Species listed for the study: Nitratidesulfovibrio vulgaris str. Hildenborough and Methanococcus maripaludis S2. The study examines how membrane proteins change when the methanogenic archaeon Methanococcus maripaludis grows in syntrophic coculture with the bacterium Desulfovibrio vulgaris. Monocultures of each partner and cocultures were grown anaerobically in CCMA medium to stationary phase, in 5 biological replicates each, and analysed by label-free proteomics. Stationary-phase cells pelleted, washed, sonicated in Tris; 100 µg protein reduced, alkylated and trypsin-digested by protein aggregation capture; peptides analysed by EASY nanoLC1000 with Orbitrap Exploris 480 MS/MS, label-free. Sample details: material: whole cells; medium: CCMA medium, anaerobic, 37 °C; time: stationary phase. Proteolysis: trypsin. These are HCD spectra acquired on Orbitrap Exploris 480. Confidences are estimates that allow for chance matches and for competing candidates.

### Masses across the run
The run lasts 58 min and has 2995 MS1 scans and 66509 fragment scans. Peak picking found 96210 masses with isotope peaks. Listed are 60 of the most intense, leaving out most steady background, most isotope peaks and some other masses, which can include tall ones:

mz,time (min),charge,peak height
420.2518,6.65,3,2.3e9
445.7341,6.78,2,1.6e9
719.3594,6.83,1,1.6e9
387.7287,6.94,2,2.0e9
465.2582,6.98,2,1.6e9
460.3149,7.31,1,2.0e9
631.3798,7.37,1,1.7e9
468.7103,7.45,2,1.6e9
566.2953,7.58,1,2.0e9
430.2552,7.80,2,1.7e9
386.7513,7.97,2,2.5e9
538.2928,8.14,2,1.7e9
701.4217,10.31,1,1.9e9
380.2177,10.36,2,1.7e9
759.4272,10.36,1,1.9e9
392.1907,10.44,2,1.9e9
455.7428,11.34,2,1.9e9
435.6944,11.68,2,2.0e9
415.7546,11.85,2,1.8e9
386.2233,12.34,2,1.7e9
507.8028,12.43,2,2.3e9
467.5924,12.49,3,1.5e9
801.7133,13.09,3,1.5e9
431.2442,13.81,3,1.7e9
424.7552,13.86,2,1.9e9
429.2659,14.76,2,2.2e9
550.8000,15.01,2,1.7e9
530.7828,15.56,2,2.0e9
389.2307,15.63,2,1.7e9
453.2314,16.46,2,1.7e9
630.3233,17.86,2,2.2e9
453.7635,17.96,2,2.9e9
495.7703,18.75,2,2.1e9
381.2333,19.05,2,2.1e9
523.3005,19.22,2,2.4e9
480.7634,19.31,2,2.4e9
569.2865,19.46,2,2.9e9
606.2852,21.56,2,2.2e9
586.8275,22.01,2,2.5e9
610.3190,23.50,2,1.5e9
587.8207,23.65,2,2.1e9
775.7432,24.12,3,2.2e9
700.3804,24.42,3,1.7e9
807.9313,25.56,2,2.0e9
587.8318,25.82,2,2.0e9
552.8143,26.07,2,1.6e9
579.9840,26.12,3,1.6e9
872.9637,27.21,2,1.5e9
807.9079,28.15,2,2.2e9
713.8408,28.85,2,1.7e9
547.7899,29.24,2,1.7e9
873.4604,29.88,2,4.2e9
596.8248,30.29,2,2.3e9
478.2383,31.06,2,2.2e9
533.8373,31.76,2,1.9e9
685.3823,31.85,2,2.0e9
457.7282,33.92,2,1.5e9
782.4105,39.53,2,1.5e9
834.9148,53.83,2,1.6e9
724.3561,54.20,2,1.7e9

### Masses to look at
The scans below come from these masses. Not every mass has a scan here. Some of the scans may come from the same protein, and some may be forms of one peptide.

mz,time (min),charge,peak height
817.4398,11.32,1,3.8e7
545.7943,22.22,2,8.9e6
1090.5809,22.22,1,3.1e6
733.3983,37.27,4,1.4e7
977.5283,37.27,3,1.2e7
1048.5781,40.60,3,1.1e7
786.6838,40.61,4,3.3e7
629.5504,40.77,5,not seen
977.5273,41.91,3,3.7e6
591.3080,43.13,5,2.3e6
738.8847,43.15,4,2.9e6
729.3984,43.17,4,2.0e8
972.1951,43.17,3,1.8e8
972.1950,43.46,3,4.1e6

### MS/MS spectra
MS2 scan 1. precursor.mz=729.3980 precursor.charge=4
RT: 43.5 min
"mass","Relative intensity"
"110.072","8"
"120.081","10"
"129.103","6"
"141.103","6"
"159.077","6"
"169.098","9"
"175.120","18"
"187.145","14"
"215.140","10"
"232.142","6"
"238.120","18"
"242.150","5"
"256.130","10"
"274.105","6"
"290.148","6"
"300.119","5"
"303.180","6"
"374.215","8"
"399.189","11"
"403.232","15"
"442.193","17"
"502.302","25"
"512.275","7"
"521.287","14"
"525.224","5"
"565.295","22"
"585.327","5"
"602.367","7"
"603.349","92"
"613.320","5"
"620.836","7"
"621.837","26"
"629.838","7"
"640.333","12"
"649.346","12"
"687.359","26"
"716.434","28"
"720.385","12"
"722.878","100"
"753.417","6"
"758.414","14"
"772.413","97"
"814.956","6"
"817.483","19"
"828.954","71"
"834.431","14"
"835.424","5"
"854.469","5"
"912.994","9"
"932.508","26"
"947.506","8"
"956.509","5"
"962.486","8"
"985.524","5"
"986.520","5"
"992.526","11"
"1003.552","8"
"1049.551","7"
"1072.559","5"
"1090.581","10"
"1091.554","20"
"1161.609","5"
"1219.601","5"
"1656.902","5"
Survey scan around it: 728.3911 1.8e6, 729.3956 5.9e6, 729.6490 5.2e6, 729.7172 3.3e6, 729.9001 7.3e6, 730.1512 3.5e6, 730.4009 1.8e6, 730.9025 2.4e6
Fragment assignments:
* 110.072 = imm. H
* 120.081 = imm. F
* 141.103 = internal PA-CO
* 159.077 = internal AS
* 169.098 = internal PA
* 175.120 = y1
* 187.145 = internal TI-CO
* 215.140 = internal TI
* 238.120 = internal PAS-H2O
* 256.130 = internal PAS
* 274.105 = internal SAD
* 290.148 = y2
* 403.232 = y3
* 442.193 = internal PASAD
* 502.302 = y4
* 565.295 = b9^2
* 585.327 = b15^3
* 603.349 = y5
* 613.320 = b10-NH3^2
* 620.836 = y12-H2O^2
* 621.837 = b10^2
* 629.838 = y12^2
* 687.359 = b11^2
* 716.434 = y6
* 722.878 = b12^2
* 772.413 = b13^2
* 817.483 = y7
* 828.954 = b14^2
* 912.994 = b16^2
* 932.508 = y8
* 947.506 = b17-H2O^2
* 956.509 = b17^2
* 986.520 = y9-NH3
* 992.526 = b8
* 1003.552 = y9
* 1049.551 = b19^2
* 1072.559 = y10-H2O
* 1090.581 = y10
* 1091.554 = b20-NH3^2
* 1161.609 = y11
* 1656.902 = b14
Match: LYRPFSVEHLMAVLPASADTITVLDR
Confidence: 0.99
Protein: Pyruvate:ferredoxin oxidoreductase (poR, Q726T1, Nitratidesulfovibrio vulgaris)

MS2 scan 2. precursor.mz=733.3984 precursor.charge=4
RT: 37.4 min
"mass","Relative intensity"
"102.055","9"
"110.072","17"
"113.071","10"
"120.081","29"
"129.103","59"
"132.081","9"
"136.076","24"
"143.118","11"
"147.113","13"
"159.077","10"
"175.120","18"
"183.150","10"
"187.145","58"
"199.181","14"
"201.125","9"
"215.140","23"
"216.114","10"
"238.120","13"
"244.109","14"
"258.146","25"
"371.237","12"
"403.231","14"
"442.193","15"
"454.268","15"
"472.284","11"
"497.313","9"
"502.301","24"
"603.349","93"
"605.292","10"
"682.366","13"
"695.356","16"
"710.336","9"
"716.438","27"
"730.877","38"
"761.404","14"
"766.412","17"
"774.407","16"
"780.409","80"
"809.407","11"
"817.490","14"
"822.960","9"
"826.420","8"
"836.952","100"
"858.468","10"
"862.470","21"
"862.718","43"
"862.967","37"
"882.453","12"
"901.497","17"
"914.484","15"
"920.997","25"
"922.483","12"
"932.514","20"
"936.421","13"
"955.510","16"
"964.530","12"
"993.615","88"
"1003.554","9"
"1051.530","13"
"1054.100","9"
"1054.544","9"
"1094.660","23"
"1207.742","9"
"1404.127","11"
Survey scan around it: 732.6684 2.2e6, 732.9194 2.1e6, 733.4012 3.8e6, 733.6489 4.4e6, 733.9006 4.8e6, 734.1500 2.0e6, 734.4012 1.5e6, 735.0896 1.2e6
Relative to scan 1, this peptide measures about 16.00 Da heavier. Recurring here: that scan's y1, y3, y4, y5, y6, y7, y8 and y9. Shifted by that mass, divided by the ion's charge: scan 1's b11^2 to 695.356, b12^2 to 730.877, b13^2 to 780.409, b14^2 to 836.952, b16^2 to 920.997.
Fragment assignments:
* 102.055 = imm. E
* 110.072 = imm. H
* 120.081 = imm. F
* 136.076 = imm. Y
* 159.077 = internal AS
* 175.120 = y1
* 187.145 = internal TI-CO
* 201.125 = internal TV
* 215.140 = internal TI
* 403.231 = y3
* 442.193 = internal PASAD
* 502.301 = y4
* 603.349 = y5
* 695.356 = b11^2
* 716.438 = y6
* 730.877 = b12^2
* 780.409 = b13^2
* 817.490 = y7
* 836.952 = b14^2
* 901.497 = y17^2
* 920.997 = b16^2
* 932.514 = y8
* 955.510 = b17-H2O^2
* 1003.554 = y9
Match: LYRPFSVEHLM(ox)AVLPASADTITVLDR
Confidence: 0.99
Protein: Pyruvate:ferredoxin oxidoreductase (poR, Q726T1, Nitratidesulfovibrio vulgaris)

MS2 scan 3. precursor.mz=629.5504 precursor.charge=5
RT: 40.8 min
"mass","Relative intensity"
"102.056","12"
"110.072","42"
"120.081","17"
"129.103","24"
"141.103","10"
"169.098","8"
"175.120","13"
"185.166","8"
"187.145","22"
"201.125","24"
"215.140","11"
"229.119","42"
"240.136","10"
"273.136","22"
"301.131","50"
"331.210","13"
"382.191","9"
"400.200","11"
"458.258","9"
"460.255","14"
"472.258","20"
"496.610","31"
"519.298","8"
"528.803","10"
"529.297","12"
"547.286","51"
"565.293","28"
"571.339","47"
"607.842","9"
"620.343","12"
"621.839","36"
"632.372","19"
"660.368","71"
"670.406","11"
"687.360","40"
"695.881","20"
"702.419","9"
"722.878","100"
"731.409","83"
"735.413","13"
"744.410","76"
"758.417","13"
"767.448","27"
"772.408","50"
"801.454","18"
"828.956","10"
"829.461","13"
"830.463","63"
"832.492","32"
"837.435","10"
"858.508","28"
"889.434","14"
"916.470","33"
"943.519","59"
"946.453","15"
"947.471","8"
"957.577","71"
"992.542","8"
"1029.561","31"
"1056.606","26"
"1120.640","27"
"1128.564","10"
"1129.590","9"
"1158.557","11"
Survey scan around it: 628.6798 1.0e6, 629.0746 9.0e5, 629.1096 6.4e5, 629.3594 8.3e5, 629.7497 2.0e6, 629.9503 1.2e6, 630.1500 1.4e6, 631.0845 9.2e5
Against scan 1, the neutral mass is about 229.15 Da heavier. The peaks in common include that scan's b8, b9^2, b10^2, b11^2, b12^2, b13^2 and b14^2. Moved by the same mass, divided by the ion's charge: that scan's y2 to 519.298 (y4 here), y3 to 632.372 (y5 here), y5 to 832.492 (y7 here), y12^2 to 744.410 (y14^2 here).
Fragment assignments:
* 102.056 = imm. E
* 110.072 = imm. H
* 120.081 = imm. F
* 129.103 = y1-H2O
* 382.191 = internal HLM
* 496.610 = y14^3
* 519.298 = y4
* 565.293 = b9^2
* 607.842 = y11-H2O^2
* 621.839 = b10^2
* 632.372 = y5
* 660.368 = y12^2
* 687.360 = b11^2
* 695.881 = y13^2
* 722.878 = b12^2
* 735.413 = y14-H2O^2
* 744.410 = y14^2
* 772.408 = b13^2
* 828.956 = b14^2
* 829.461 = b14^2 iso1
* 832.492 = y7
* 992.542 = b8
* 1129.590 = b9
Match: LYRPFSVEHLMAVLPASADTITVLDRTK
Confidence: 0.90
Protein: Pyruvate:ferredoxin oxidoreductase (poR, Q726T1, Nitratidesulfovibrio vulgaris)

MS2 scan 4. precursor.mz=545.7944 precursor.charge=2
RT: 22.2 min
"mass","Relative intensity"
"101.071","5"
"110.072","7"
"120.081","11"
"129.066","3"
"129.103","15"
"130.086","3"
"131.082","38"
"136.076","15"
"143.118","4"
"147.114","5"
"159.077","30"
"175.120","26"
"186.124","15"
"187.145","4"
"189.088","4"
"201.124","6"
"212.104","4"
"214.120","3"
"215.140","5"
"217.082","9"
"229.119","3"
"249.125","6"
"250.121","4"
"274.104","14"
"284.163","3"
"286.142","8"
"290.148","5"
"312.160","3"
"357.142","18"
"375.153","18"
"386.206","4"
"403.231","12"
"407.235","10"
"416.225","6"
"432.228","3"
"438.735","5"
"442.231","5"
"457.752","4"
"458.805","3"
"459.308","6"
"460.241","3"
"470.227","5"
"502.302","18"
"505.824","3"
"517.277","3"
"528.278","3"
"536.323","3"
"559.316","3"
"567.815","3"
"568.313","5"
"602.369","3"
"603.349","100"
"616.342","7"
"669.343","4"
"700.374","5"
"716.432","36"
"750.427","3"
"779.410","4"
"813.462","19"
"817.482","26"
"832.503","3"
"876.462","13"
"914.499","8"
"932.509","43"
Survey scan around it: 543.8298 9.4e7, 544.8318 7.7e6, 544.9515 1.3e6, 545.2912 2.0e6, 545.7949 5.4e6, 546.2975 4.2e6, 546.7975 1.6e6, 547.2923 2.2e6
Relative to scan 1, this peptide measures about 1823.99 Da lighter. Shared peaks include scan 1's y1, y2, y3, y4, y5, y6, y7 and y8.
Fragment assignments:
* 131.082 = a2
* 159.077 = b2
* 175.120 = y1
* 187.145 = internal TI-CO
* 189.088 = internal DT-CO
* 201.124 = internal TV
* 215.140 = internal TI
* 217.082 = internal DT
* 229.119 = internal LD
* 274.104 = b3
* 290.148 = y2
* 357.142 = b4-H2O
* 375.153 = b4
* 386.206 = y3-NH3
* 403.231 = y3
* 457.752 = y8-H2O^2
* 470.227 = b5-H2O
* 502.302 = y4
* 603.349 = y5
* 716.432 = y6
* 817.482 = y7
* 914.499 = y8-H2O
* 932.509 = y8
Match: SADTITVLDR
Confidence: 0.99
Protein: Pyruvate:ferredoxin oxidoreductase (poR, Q726T1, Nitratidesulfovibrio vulgaris)

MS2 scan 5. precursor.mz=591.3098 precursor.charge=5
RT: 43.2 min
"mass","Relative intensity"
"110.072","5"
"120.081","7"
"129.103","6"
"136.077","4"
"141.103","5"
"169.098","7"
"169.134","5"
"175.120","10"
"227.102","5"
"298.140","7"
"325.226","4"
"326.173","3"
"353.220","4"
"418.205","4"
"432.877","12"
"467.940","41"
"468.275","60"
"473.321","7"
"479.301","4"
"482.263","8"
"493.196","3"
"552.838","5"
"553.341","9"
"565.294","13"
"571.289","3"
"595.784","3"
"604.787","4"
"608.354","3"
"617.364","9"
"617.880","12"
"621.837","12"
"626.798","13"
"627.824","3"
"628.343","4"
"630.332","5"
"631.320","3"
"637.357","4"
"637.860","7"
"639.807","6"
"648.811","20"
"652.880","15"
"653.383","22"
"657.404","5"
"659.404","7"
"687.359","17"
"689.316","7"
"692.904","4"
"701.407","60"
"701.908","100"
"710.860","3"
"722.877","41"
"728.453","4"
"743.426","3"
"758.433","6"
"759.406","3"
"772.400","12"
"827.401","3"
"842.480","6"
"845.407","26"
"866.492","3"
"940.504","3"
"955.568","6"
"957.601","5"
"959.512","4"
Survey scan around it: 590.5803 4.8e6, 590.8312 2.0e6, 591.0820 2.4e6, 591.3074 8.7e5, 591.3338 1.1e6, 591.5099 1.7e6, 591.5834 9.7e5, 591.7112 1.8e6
Fragment assignments:
* 110.072 = imm. H
* 120.081 = imm. F
* 136.077 = imm. Y
* 175.120 = y1
* 565.294 = b9^2
* 621.837 = b10^2
* 639.807 = y12-H2O^2
* 648.811 = y12^2
* 687.359 = b11^2
* 722.877 = b12^2
Match: LYRPFSVEHLMAVLPASADTITVLDR with a calcium ion in place of two protons (+37.947 Da); the site is not settled
Confidence: 0.40
Protein: Pyruvate:ferredoxin oxidoreductase (poR, Q726T1, Nitratidesulfovibrio vulgaris), if the peptide is right

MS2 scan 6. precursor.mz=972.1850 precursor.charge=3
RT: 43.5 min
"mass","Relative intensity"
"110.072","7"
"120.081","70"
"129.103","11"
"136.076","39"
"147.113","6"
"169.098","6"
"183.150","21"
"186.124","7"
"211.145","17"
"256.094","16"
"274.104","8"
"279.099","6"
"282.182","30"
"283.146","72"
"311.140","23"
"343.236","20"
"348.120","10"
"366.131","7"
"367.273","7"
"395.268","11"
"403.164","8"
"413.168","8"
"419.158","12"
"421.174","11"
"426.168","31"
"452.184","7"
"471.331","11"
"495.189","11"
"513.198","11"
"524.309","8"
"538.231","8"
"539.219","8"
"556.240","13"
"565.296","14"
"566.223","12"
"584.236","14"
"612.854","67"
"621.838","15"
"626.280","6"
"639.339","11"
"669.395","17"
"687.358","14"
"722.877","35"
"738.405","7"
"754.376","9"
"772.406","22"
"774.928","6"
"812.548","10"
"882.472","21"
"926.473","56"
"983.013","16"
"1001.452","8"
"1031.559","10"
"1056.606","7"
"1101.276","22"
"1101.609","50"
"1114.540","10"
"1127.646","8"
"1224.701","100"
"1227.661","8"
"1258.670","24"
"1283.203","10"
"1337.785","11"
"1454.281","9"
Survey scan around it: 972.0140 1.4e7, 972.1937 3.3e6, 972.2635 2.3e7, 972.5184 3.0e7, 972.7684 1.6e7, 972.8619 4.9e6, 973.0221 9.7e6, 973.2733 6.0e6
The same neutral mass as scan 1, at another charge and at about the same time. Recurring here: scan 1's b9^2, b10^2, b11^2, b12^2 and b13^2.
Fragment assignments:
* 110.072 = imm. H
* 120.081 = imm. F
* 136.076 = imm. Y
* 256.094 = internal SAD-H2O
* 274.104 = internal SAD
* 282.182 = internal LPA
* 565.296 = b9^2
* 621.838 = b10^2
* 687.358 = b11^2
* 722.877 = b12^2
* 772.406 = b13^2
* 1258.670 = y12
Match: LYRPFSVEHLMAVLPASADTITVLDR
Confidence: 0.60
Protein: Pyruvate:ferredoxin oxidoreductase (poR, Q726T1, Nitratidesulfovibrio vulgaris), if the peptide is right
Apparently also in the isolation window: FYDSAPLAIEDVLNGRIDAAGMDILPAEDAAAKKPVK [z=4] - y1 147.113, b2 311.140, y3 343.236, b3 426.168, y4 471.331, b4 513.198, b5 584.236, y10 1056.606, y11 1127.646, y12 1224.701, y13 1337.785

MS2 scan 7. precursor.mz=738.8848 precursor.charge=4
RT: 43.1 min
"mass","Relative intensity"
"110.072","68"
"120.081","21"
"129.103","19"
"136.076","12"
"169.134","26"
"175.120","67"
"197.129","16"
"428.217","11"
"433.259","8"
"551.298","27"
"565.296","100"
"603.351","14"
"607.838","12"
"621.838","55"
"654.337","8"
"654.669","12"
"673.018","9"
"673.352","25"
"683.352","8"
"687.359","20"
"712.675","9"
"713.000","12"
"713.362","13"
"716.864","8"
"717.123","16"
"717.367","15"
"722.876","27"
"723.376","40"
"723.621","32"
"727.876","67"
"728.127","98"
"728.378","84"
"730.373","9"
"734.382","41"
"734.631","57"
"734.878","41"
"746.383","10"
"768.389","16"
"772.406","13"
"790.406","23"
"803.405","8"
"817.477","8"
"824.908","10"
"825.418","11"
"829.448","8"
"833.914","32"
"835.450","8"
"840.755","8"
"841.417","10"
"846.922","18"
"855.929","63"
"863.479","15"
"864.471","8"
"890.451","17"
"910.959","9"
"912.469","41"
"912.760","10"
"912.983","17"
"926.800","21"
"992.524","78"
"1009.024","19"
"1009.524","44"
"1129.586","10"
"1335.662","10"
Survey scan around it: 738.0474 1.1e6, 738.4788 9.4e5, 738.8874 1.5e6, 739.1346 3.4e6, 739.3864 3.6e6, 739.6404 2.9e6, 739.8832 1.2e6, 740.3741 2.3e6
Relative to scan 1, the neutral mass is about 37.95 Da heavier. The peaks in common include that scan's b9^2, b10^2, b11^2, b12^2, b13^2, y1, y5 and y7.
Fragment assignments:
* 110.072 = imm. H
* 120.081 = imm. F
* 136.076 = imm. Y
* 175.120 = y1
* 433.259 = b3
* 565.296 = b9^2
* 603.351 = y5
* 621.838 = b10^2
* 654.337 = y18^3
* 654.669 = y18^3 iso1
* 687.359 = b11^2
* 712.675 = b19^3
* 722.876 = b12^2
* 723.376 = b12^2 iso1
* 730.373 = y20^3
* 734.382 = parent-H2O^4
* 734.631 = parent-NH3^4
* 734.878 = parent-NH3^4 iso1
* 746.383 = y14-NH3^2
* 772.406 = b13^2
* 790.406 = y15^2
* 817.477 = y7
* 840.755 = y23^3
* 846.922 = y16-H2O^2
* 855.929 = y16^2
* 863.479 = b7
* 912.469 = y17^2
* 926.800 = b25^3
* 992.524 = b8
* 1129.586 = b9
Match: LYRPFSVEHLMAVLPASADTITVLDR plus a calcium ion in place of two protons (+37.947 Da), site not determined
Confidence: 0.90
Protein: Pyruvate:ferredoxin oxidoreductase (poR, Q726T1, Nitratidesulfovibrio vulgaris)

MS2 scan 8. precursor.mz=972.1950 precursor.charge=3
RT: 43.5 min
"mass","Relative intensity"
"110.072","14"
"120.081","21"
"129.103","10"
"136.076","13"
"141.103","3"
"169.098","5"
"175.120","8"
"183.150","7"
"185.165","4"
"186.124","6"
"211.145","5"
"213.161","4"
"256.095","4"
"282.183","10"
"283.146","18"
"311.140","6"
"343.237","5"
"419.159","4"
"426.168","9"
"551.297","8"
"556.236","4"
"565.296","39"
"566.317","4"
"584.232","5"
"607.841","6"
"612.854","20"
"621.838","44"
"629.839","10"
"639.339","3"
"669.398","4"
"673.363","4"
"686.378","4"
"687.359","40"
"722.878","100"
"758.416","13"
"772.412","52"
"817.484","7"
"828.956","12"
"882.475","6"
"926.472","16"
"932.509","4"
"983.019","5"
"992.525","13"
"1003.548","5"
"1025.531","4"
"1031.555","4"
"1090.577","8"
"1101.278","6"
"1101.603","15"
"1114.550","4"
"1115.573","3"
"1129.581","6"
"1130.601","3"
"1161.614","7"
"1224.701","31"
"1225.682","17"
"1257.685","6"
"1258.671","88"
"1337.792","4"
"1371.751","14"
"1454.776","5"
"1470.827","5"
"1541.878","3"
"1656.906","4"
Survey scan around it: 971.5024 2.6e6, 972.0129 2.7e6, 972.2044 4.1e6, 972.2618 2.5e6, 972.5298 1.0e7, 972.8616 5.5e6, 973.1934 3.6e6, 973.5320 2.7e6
Same neutral mass as scan 1, in a different charge state and at about the same time. Recurring here: scan 1's b14^2, y1, y7, y8, y9, y10, y11 and y12^2.
Fragment assignments:
* 110.072 = imm. H
* 120.081 = imm. F
* 136.076 = imm. Y
* 141.103 = internal PA-CO
* 169.098 = internal PA
* 175.120 = y1
* 183.150 = internal LP-CO
* 185.165 = internal VL-CO
* 211.145 = internal LP
* 213.161 = internal VL
* 282.183 = internal LPA
* 565.296 = b9^2
* 621.838 = b10^2
* 629.839 = y12^2
* 686.378 = y13^2
* 687.359 = b11^2
* 722.878 = b12^2
* 772.412 = b13^2
* 817.484 = y7
* 828.956 = b14^2
* 932.509 = y8
* 992.525 = b8
* 1003.548 = y9
* 1090.577 = y10
* 1129.581 = b9
* 1161.614 = y11
* 1258.671 = y12
* 1371.751 = y13
* 1470.827 = y14
* 1656.906 = b14
Match: LYRPFSVEHLMAVLPASADTITVLDR
Confidence: 0.99
Protein: Pyruvate:ferredoxin oxidoreductase (poR, Q726T1, Nitratidesulfovibrio vulgaris)
Apparently also in the isolation window: FYDSAPLAIEDVLNGRIDAAGMDILPAEDAAAKKPVK [z=4] - b2 311.140, y3 343.237, b3 426.168, y12 1224.701, y13 1337.792

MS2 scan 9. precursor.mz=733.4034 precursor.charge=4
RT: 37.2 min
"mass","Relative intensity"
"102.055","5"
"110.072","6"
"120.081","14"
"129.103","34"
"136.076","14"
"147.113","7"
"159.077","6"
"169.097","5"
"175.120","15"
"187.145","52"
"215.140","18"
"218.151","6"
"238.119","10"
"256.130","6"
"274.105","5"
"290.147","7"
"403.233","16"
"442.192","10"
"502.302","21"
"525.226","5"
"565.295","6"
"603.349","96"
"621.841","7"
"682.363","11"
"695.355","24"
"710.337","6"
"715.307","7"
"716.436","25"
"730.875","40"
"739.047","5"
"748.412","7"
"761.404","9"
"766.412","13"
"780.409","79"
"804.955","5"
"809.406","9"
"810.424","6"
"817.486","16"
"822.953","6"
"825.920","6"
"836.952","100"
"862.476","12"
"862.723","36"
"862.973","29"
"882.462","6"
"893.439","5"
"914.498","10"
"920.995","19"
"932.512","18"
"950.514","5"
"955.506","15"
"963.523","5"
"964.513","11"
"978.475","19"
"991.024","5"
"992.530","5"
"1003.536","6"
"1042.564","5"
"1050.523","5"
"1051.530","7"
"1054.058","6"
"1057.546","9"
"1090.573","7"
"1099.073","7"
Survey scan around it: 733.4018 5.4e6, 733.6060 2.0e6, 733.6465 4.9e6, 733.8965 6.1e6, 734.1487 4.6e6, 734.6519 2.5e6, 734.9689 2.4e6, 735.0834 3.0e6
Same precursor as scan 2 and at about the same time. Shared peaks include that scan's y1, y3, y4, y5, y6, y7, y8 and y9.
Fragment assignments:
* 102.055 = imm. E
* 110.072 = imm. H
* 120.081 = imm. F
* 136.076 = imm. Y
* 159.077 = internal AS
* 169.097 = internal PA
* 175.120 = y1
* 187.145 = internal TI-CO
* 215.140 = internal TI
* 238.119 = internal PAS-H2O
* 256.130 = internal PAS
* 274.105 = internal SAD
* 290.147 = y2
* 403.233 = y3
* 442.192 = internal PASAD
* 502.302 = y4
* 565.295 = b9^2
* 603.349 = y5
* 621.841 = b10^2
* 695.355 = b11^2
* 716.436 = y6
* 730.875 = b12^2
* 739.047 = b20^3
* 780.409 = b13^2
* 810.424 = b22^3
* 817.486 = y7
* 836.952 = b14^2
* 914.498 = y8-H2O
* 920.995 = b16^2
* 932.512 = y8
* 955.506 = b17-H2O^2
* 964.513 = b17^2
* 991.024 = b18-H2O^2
* 992.530 = b8
* 1003.536 = y9
* 1057.546 = b19^2
* 1090.573 = y10
* 1099.073 = b20-H2O^2
Match: LYRPFSVEHLM(ox)AVLPASADTITVLDR
Confidence: 0.90
Protein: Pyruvate:ferredoxin oxidoreductase (poR, Q726T1, Nitratidesulfovibrio vulgaris)

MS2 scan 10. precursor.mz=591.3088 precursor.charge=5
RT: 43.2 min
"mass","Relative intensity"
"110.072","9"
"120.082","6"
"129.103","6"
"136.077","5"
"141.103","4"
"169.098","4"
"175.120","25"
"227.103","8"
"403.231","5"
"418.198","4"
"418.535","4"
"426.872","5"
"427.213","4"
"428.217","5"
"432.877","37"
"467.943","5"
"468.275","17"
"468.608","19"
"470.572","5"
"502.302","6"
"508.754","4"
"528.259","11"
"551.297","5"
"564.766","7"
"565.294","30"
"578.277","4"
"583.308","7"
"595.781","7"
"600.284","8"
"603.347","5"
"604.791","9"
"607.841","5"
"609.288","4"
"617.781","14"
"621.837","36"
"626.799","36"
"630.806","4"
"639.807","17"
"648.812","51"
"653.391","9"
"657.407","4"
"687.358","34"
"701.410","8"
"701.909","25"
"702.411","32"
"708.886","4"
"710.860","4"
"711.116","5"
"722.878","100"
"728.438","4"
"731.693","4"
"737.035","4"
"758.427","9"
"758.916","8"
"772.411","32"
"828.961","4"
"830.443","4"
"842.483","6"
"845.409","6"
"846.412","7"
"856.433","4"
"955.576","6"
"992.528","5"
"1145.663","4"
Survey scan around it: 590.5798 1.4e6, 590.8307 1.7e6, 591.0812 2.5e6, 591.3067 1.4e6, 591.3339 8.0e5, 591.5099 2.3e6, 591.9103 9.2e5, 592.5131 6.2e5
Same neutral mass as scan 7, in a different charge state and at about the same time. Shared peaks include scan 7's b8, b9^2, b10^2, b11^2, b12^2, b13^2, y1 and y5.
Fragment assignments:
* 110.072 = imm. H
* 120.082 = imm. F
* 136.077 = imm. Y
* 141.103 = internal PA-CO
* 169.098 = internal PA
* 175.120 = y1
* 403.231 = y3
* 502.302 = y4
* 564.766 = y10^2
* 565.294 = b9^2
* 600.284 = y11^2
* 603.347 = y5
* 621.837 = b10^2
* 639.807 = y12-H2O^2
* 648.812 = y12^2
* 687.358 = b11^2
* 722.878 = b12^2
* 772.411 = b13^2
* 828.961 = b14^2
* 992.528 = b8
Match: LYRPFSVEHLMAVLPASADTITVLDR with a calcium ion in place of two protons (+37.947 Da); the site is not settled
Confidence: 0.90
Protein: Pyruvate:ferredoxin oxidoreductase (poR, Q726T1, Nitratidesulfovibrio vulgaris)

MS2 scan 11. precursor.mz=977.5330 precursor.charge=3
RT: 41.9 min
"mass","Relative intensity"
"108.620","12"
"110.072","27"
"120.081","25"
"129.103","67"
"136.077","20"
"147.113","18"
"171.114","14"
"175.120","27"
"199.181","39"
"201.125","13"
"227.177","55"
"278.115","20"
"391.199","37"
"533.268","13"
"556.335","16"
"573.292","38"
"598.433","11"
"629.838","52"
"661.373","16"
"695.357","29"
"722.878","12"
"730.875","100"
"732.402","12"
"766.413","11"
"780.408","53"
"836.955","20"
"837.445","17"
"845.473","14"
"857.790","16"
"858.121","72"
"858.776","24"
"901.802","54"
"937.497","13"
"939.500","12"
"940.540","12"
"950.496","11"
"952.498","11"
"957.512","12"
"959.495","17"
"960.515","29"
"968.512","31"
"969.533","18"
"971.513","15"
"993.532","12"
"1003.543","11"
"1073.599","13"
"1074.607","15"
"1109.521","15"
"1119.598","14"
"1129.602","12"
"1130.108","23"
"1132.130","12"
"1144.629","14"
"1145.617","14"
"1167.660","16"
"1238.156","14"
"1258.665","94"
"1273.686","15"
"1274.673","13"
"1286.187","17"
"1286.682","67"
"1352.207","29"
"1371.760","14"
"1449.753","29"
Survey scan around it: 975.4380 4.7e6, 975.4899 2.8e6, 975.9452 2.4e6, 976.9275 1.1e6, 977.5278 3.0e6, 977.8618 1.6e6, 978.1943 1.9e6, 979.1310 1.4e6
Same neutral mass as scan 9, in a different charge state, but 5 min later. The peaks in common include that scan's b11^2, b12^2, b13^2, b14^2, y1 and y9.
Fragment assignments:
* 110.072 = imm. H
* 120.081 = imm. F
* 136.077 = imm. Y
* 175.120 = y1
* 629.838 = y12^2
* 695.357 = b11^2
* 730.875 = b12^2
* 780.408 = b13^2
* 836.955 = b14^2
* 845.473 = b7-H2O
* 971.513 = parent-H2O^3
* 1003.543 = y9
* 1258.665 = y12
* 1371.760 = y13
Match: LYRPFSVEHLM(ox)AVLPASADTITVLDR
Confidence: 0.60
Protein: Pyruvate:ferredoxin oxidoreductase (poR, Q726T1, Nitratidesulfovibrio vulgaris), if the peptide is right

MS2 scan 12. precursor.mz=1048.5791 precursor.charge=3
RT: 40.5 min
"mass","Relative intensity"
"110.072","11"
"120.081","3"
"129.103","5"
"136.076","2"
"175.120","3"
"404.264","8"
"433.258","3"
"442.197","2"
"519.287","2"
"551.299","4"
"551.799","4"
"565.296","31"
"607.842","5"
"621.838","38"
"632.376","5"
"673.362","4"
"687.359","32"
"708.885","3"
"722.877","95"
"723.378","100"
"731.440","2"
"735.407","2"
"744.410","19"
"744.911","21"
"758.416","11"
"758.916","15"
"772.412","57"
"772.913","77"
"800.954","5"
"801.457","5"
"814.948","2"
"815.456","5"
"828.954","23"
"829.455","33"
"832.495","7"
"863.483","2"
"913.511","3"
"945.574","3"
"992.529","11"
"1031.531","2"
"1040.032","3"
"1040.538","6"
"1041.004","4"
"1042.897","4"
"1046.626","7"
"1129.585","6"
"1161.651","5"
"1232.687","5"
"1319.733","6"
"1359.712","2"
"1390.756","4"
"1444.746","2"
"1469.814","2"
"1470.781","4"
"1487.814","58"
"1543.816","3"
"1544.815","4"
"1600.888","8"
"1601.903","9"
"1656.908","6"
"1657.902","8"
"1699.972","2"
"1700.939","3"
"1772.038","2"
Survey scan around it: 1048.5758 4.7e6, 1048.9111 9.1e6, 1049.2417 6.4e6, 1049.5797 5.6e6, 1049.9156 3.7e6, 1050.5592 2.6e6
The same neutral mass as scan 3, at another charge and at about the same time. Shared peaks include scan 3's b11^2, b12^2, b13^2, b14^2, y4, y5, y7 and y14^2.
Fragment assignments:
* 110.072 = imm. H
* 120.081 = imm. F
* 129.103 = y1-H2O
* 136.076 = imm. Y
* 404.264 = y3
* 433.258 = b3
* 442.197 = internal PASAD
* 519.287 = y4
* 565.296 = b9^2
* 607.842 = y11-H2O^2
* 621.838 = b10^2
* 632.376 = y5
* 687.359 = b11^2
* 722.877 = b12^2
* 723.378 = b12^2 iso1
* 731.440 = y6
* 735.407 = y14-H2O^2
* 744.410 = y14^2
* 744.911 = y14^2 iso1
* 772.412 = b13^2
* 772.913 = b13^2 iso1
* 800.954 = y15^2
* 801.457 = y15^2 iso1
* 828.954 = b14^2
* 829.455 = b14^2 iso1
* 832.495 = y7
* 863.483 = b7
* 945.574 = y8
* 992.529 = b8
* 1040.538 = b19-H2O^2
* 1042.897 = parent-NH3^3
* 1046.626 = y9
* 1129.585 = b9
* 1161.651 = y10
* 1232.687 = y11
* 1319.733 = y12
* 1390.756 = y13
* 1444.746 = b12
* 1469.814 = y14-H2O
* 1470.781 = y14-NH3
* 1487.814 = y14
* 1543.816 = b13
* 1544.815 = b13 iso1
* 1600.888 = y15
* 1601.903 = y15 iso1
* 1656.908 = b14
* 1657.902 = b14 iso1
* 1699.972 = y16
Match: LYRPFSVEHLMAVLPASADTITVLDRTK
Confidence: 0.99
Protein: Pyruvate:ferredoxin oxidoreductase (poR, Q726T1, Nitratidesulfovibrio vulgaris)

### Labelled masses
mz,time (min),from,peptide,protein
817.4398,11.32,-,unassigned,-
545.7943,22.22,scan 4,SADTITVLDR,poR
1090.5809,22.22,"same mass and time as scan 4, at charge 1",SADTITVLDR,poR
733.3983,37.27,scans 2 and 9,LYRPFSVEHLM(ox)AVLPASADTITVLDR,poR
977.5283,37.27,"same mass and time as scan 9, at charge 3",LYRPFSVEHLM(ox)AVLPASADTITVLDR,poR
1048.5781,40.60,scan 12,LYRPFSVEHLMAVLPASADTITVLDRTK,poR
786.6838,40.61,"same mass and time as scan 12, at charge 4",LYRPFSVEHLMAVLPASADTITVLDRTK,poR
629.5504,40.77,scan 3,LYRPFSVEHLMAVLPASADTITVLDRTK,poR
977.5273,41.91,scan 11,LYRPFSVEHLM(ox)AVLPASADTITVLDR (uncertain),"poR, if the peptide is right"
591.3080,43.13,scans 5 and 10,"LYRPFSVEHLMAVLPASADTITVLDR and a calcium ion in place of two protons (+37.947 Da), position not fixed by the fragments",poR
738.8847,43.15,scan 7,"LYRPFSVEHLMAVLPASADTITVLDR and a calcium ion in place of two protons (+37.947 Da), position not fixed by the fragments",poR
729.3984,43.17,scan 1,LYRPFSVEHLMAVLPASADTITVLDR,poR
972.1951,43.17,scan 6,LYRPFSVEHLMAVLPASADTITVLDR (uncertain),"poR, if the peptide is right"
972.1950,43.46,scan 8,LYRPFSVEHLMAVLPASADTITVLDR,poR

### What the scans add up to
- Scans 1, 2, 3, 4, 7, 8, 9, 10 and 12: 3 peptides of Pyruvate:ferredoxin oxidoreductase (poR, Q726T1, Nitratidesulfovibrio vulgaris). These scans cover residues 304-331 of its 1215 residues. Scans 5, 6 and 11 may belong here too.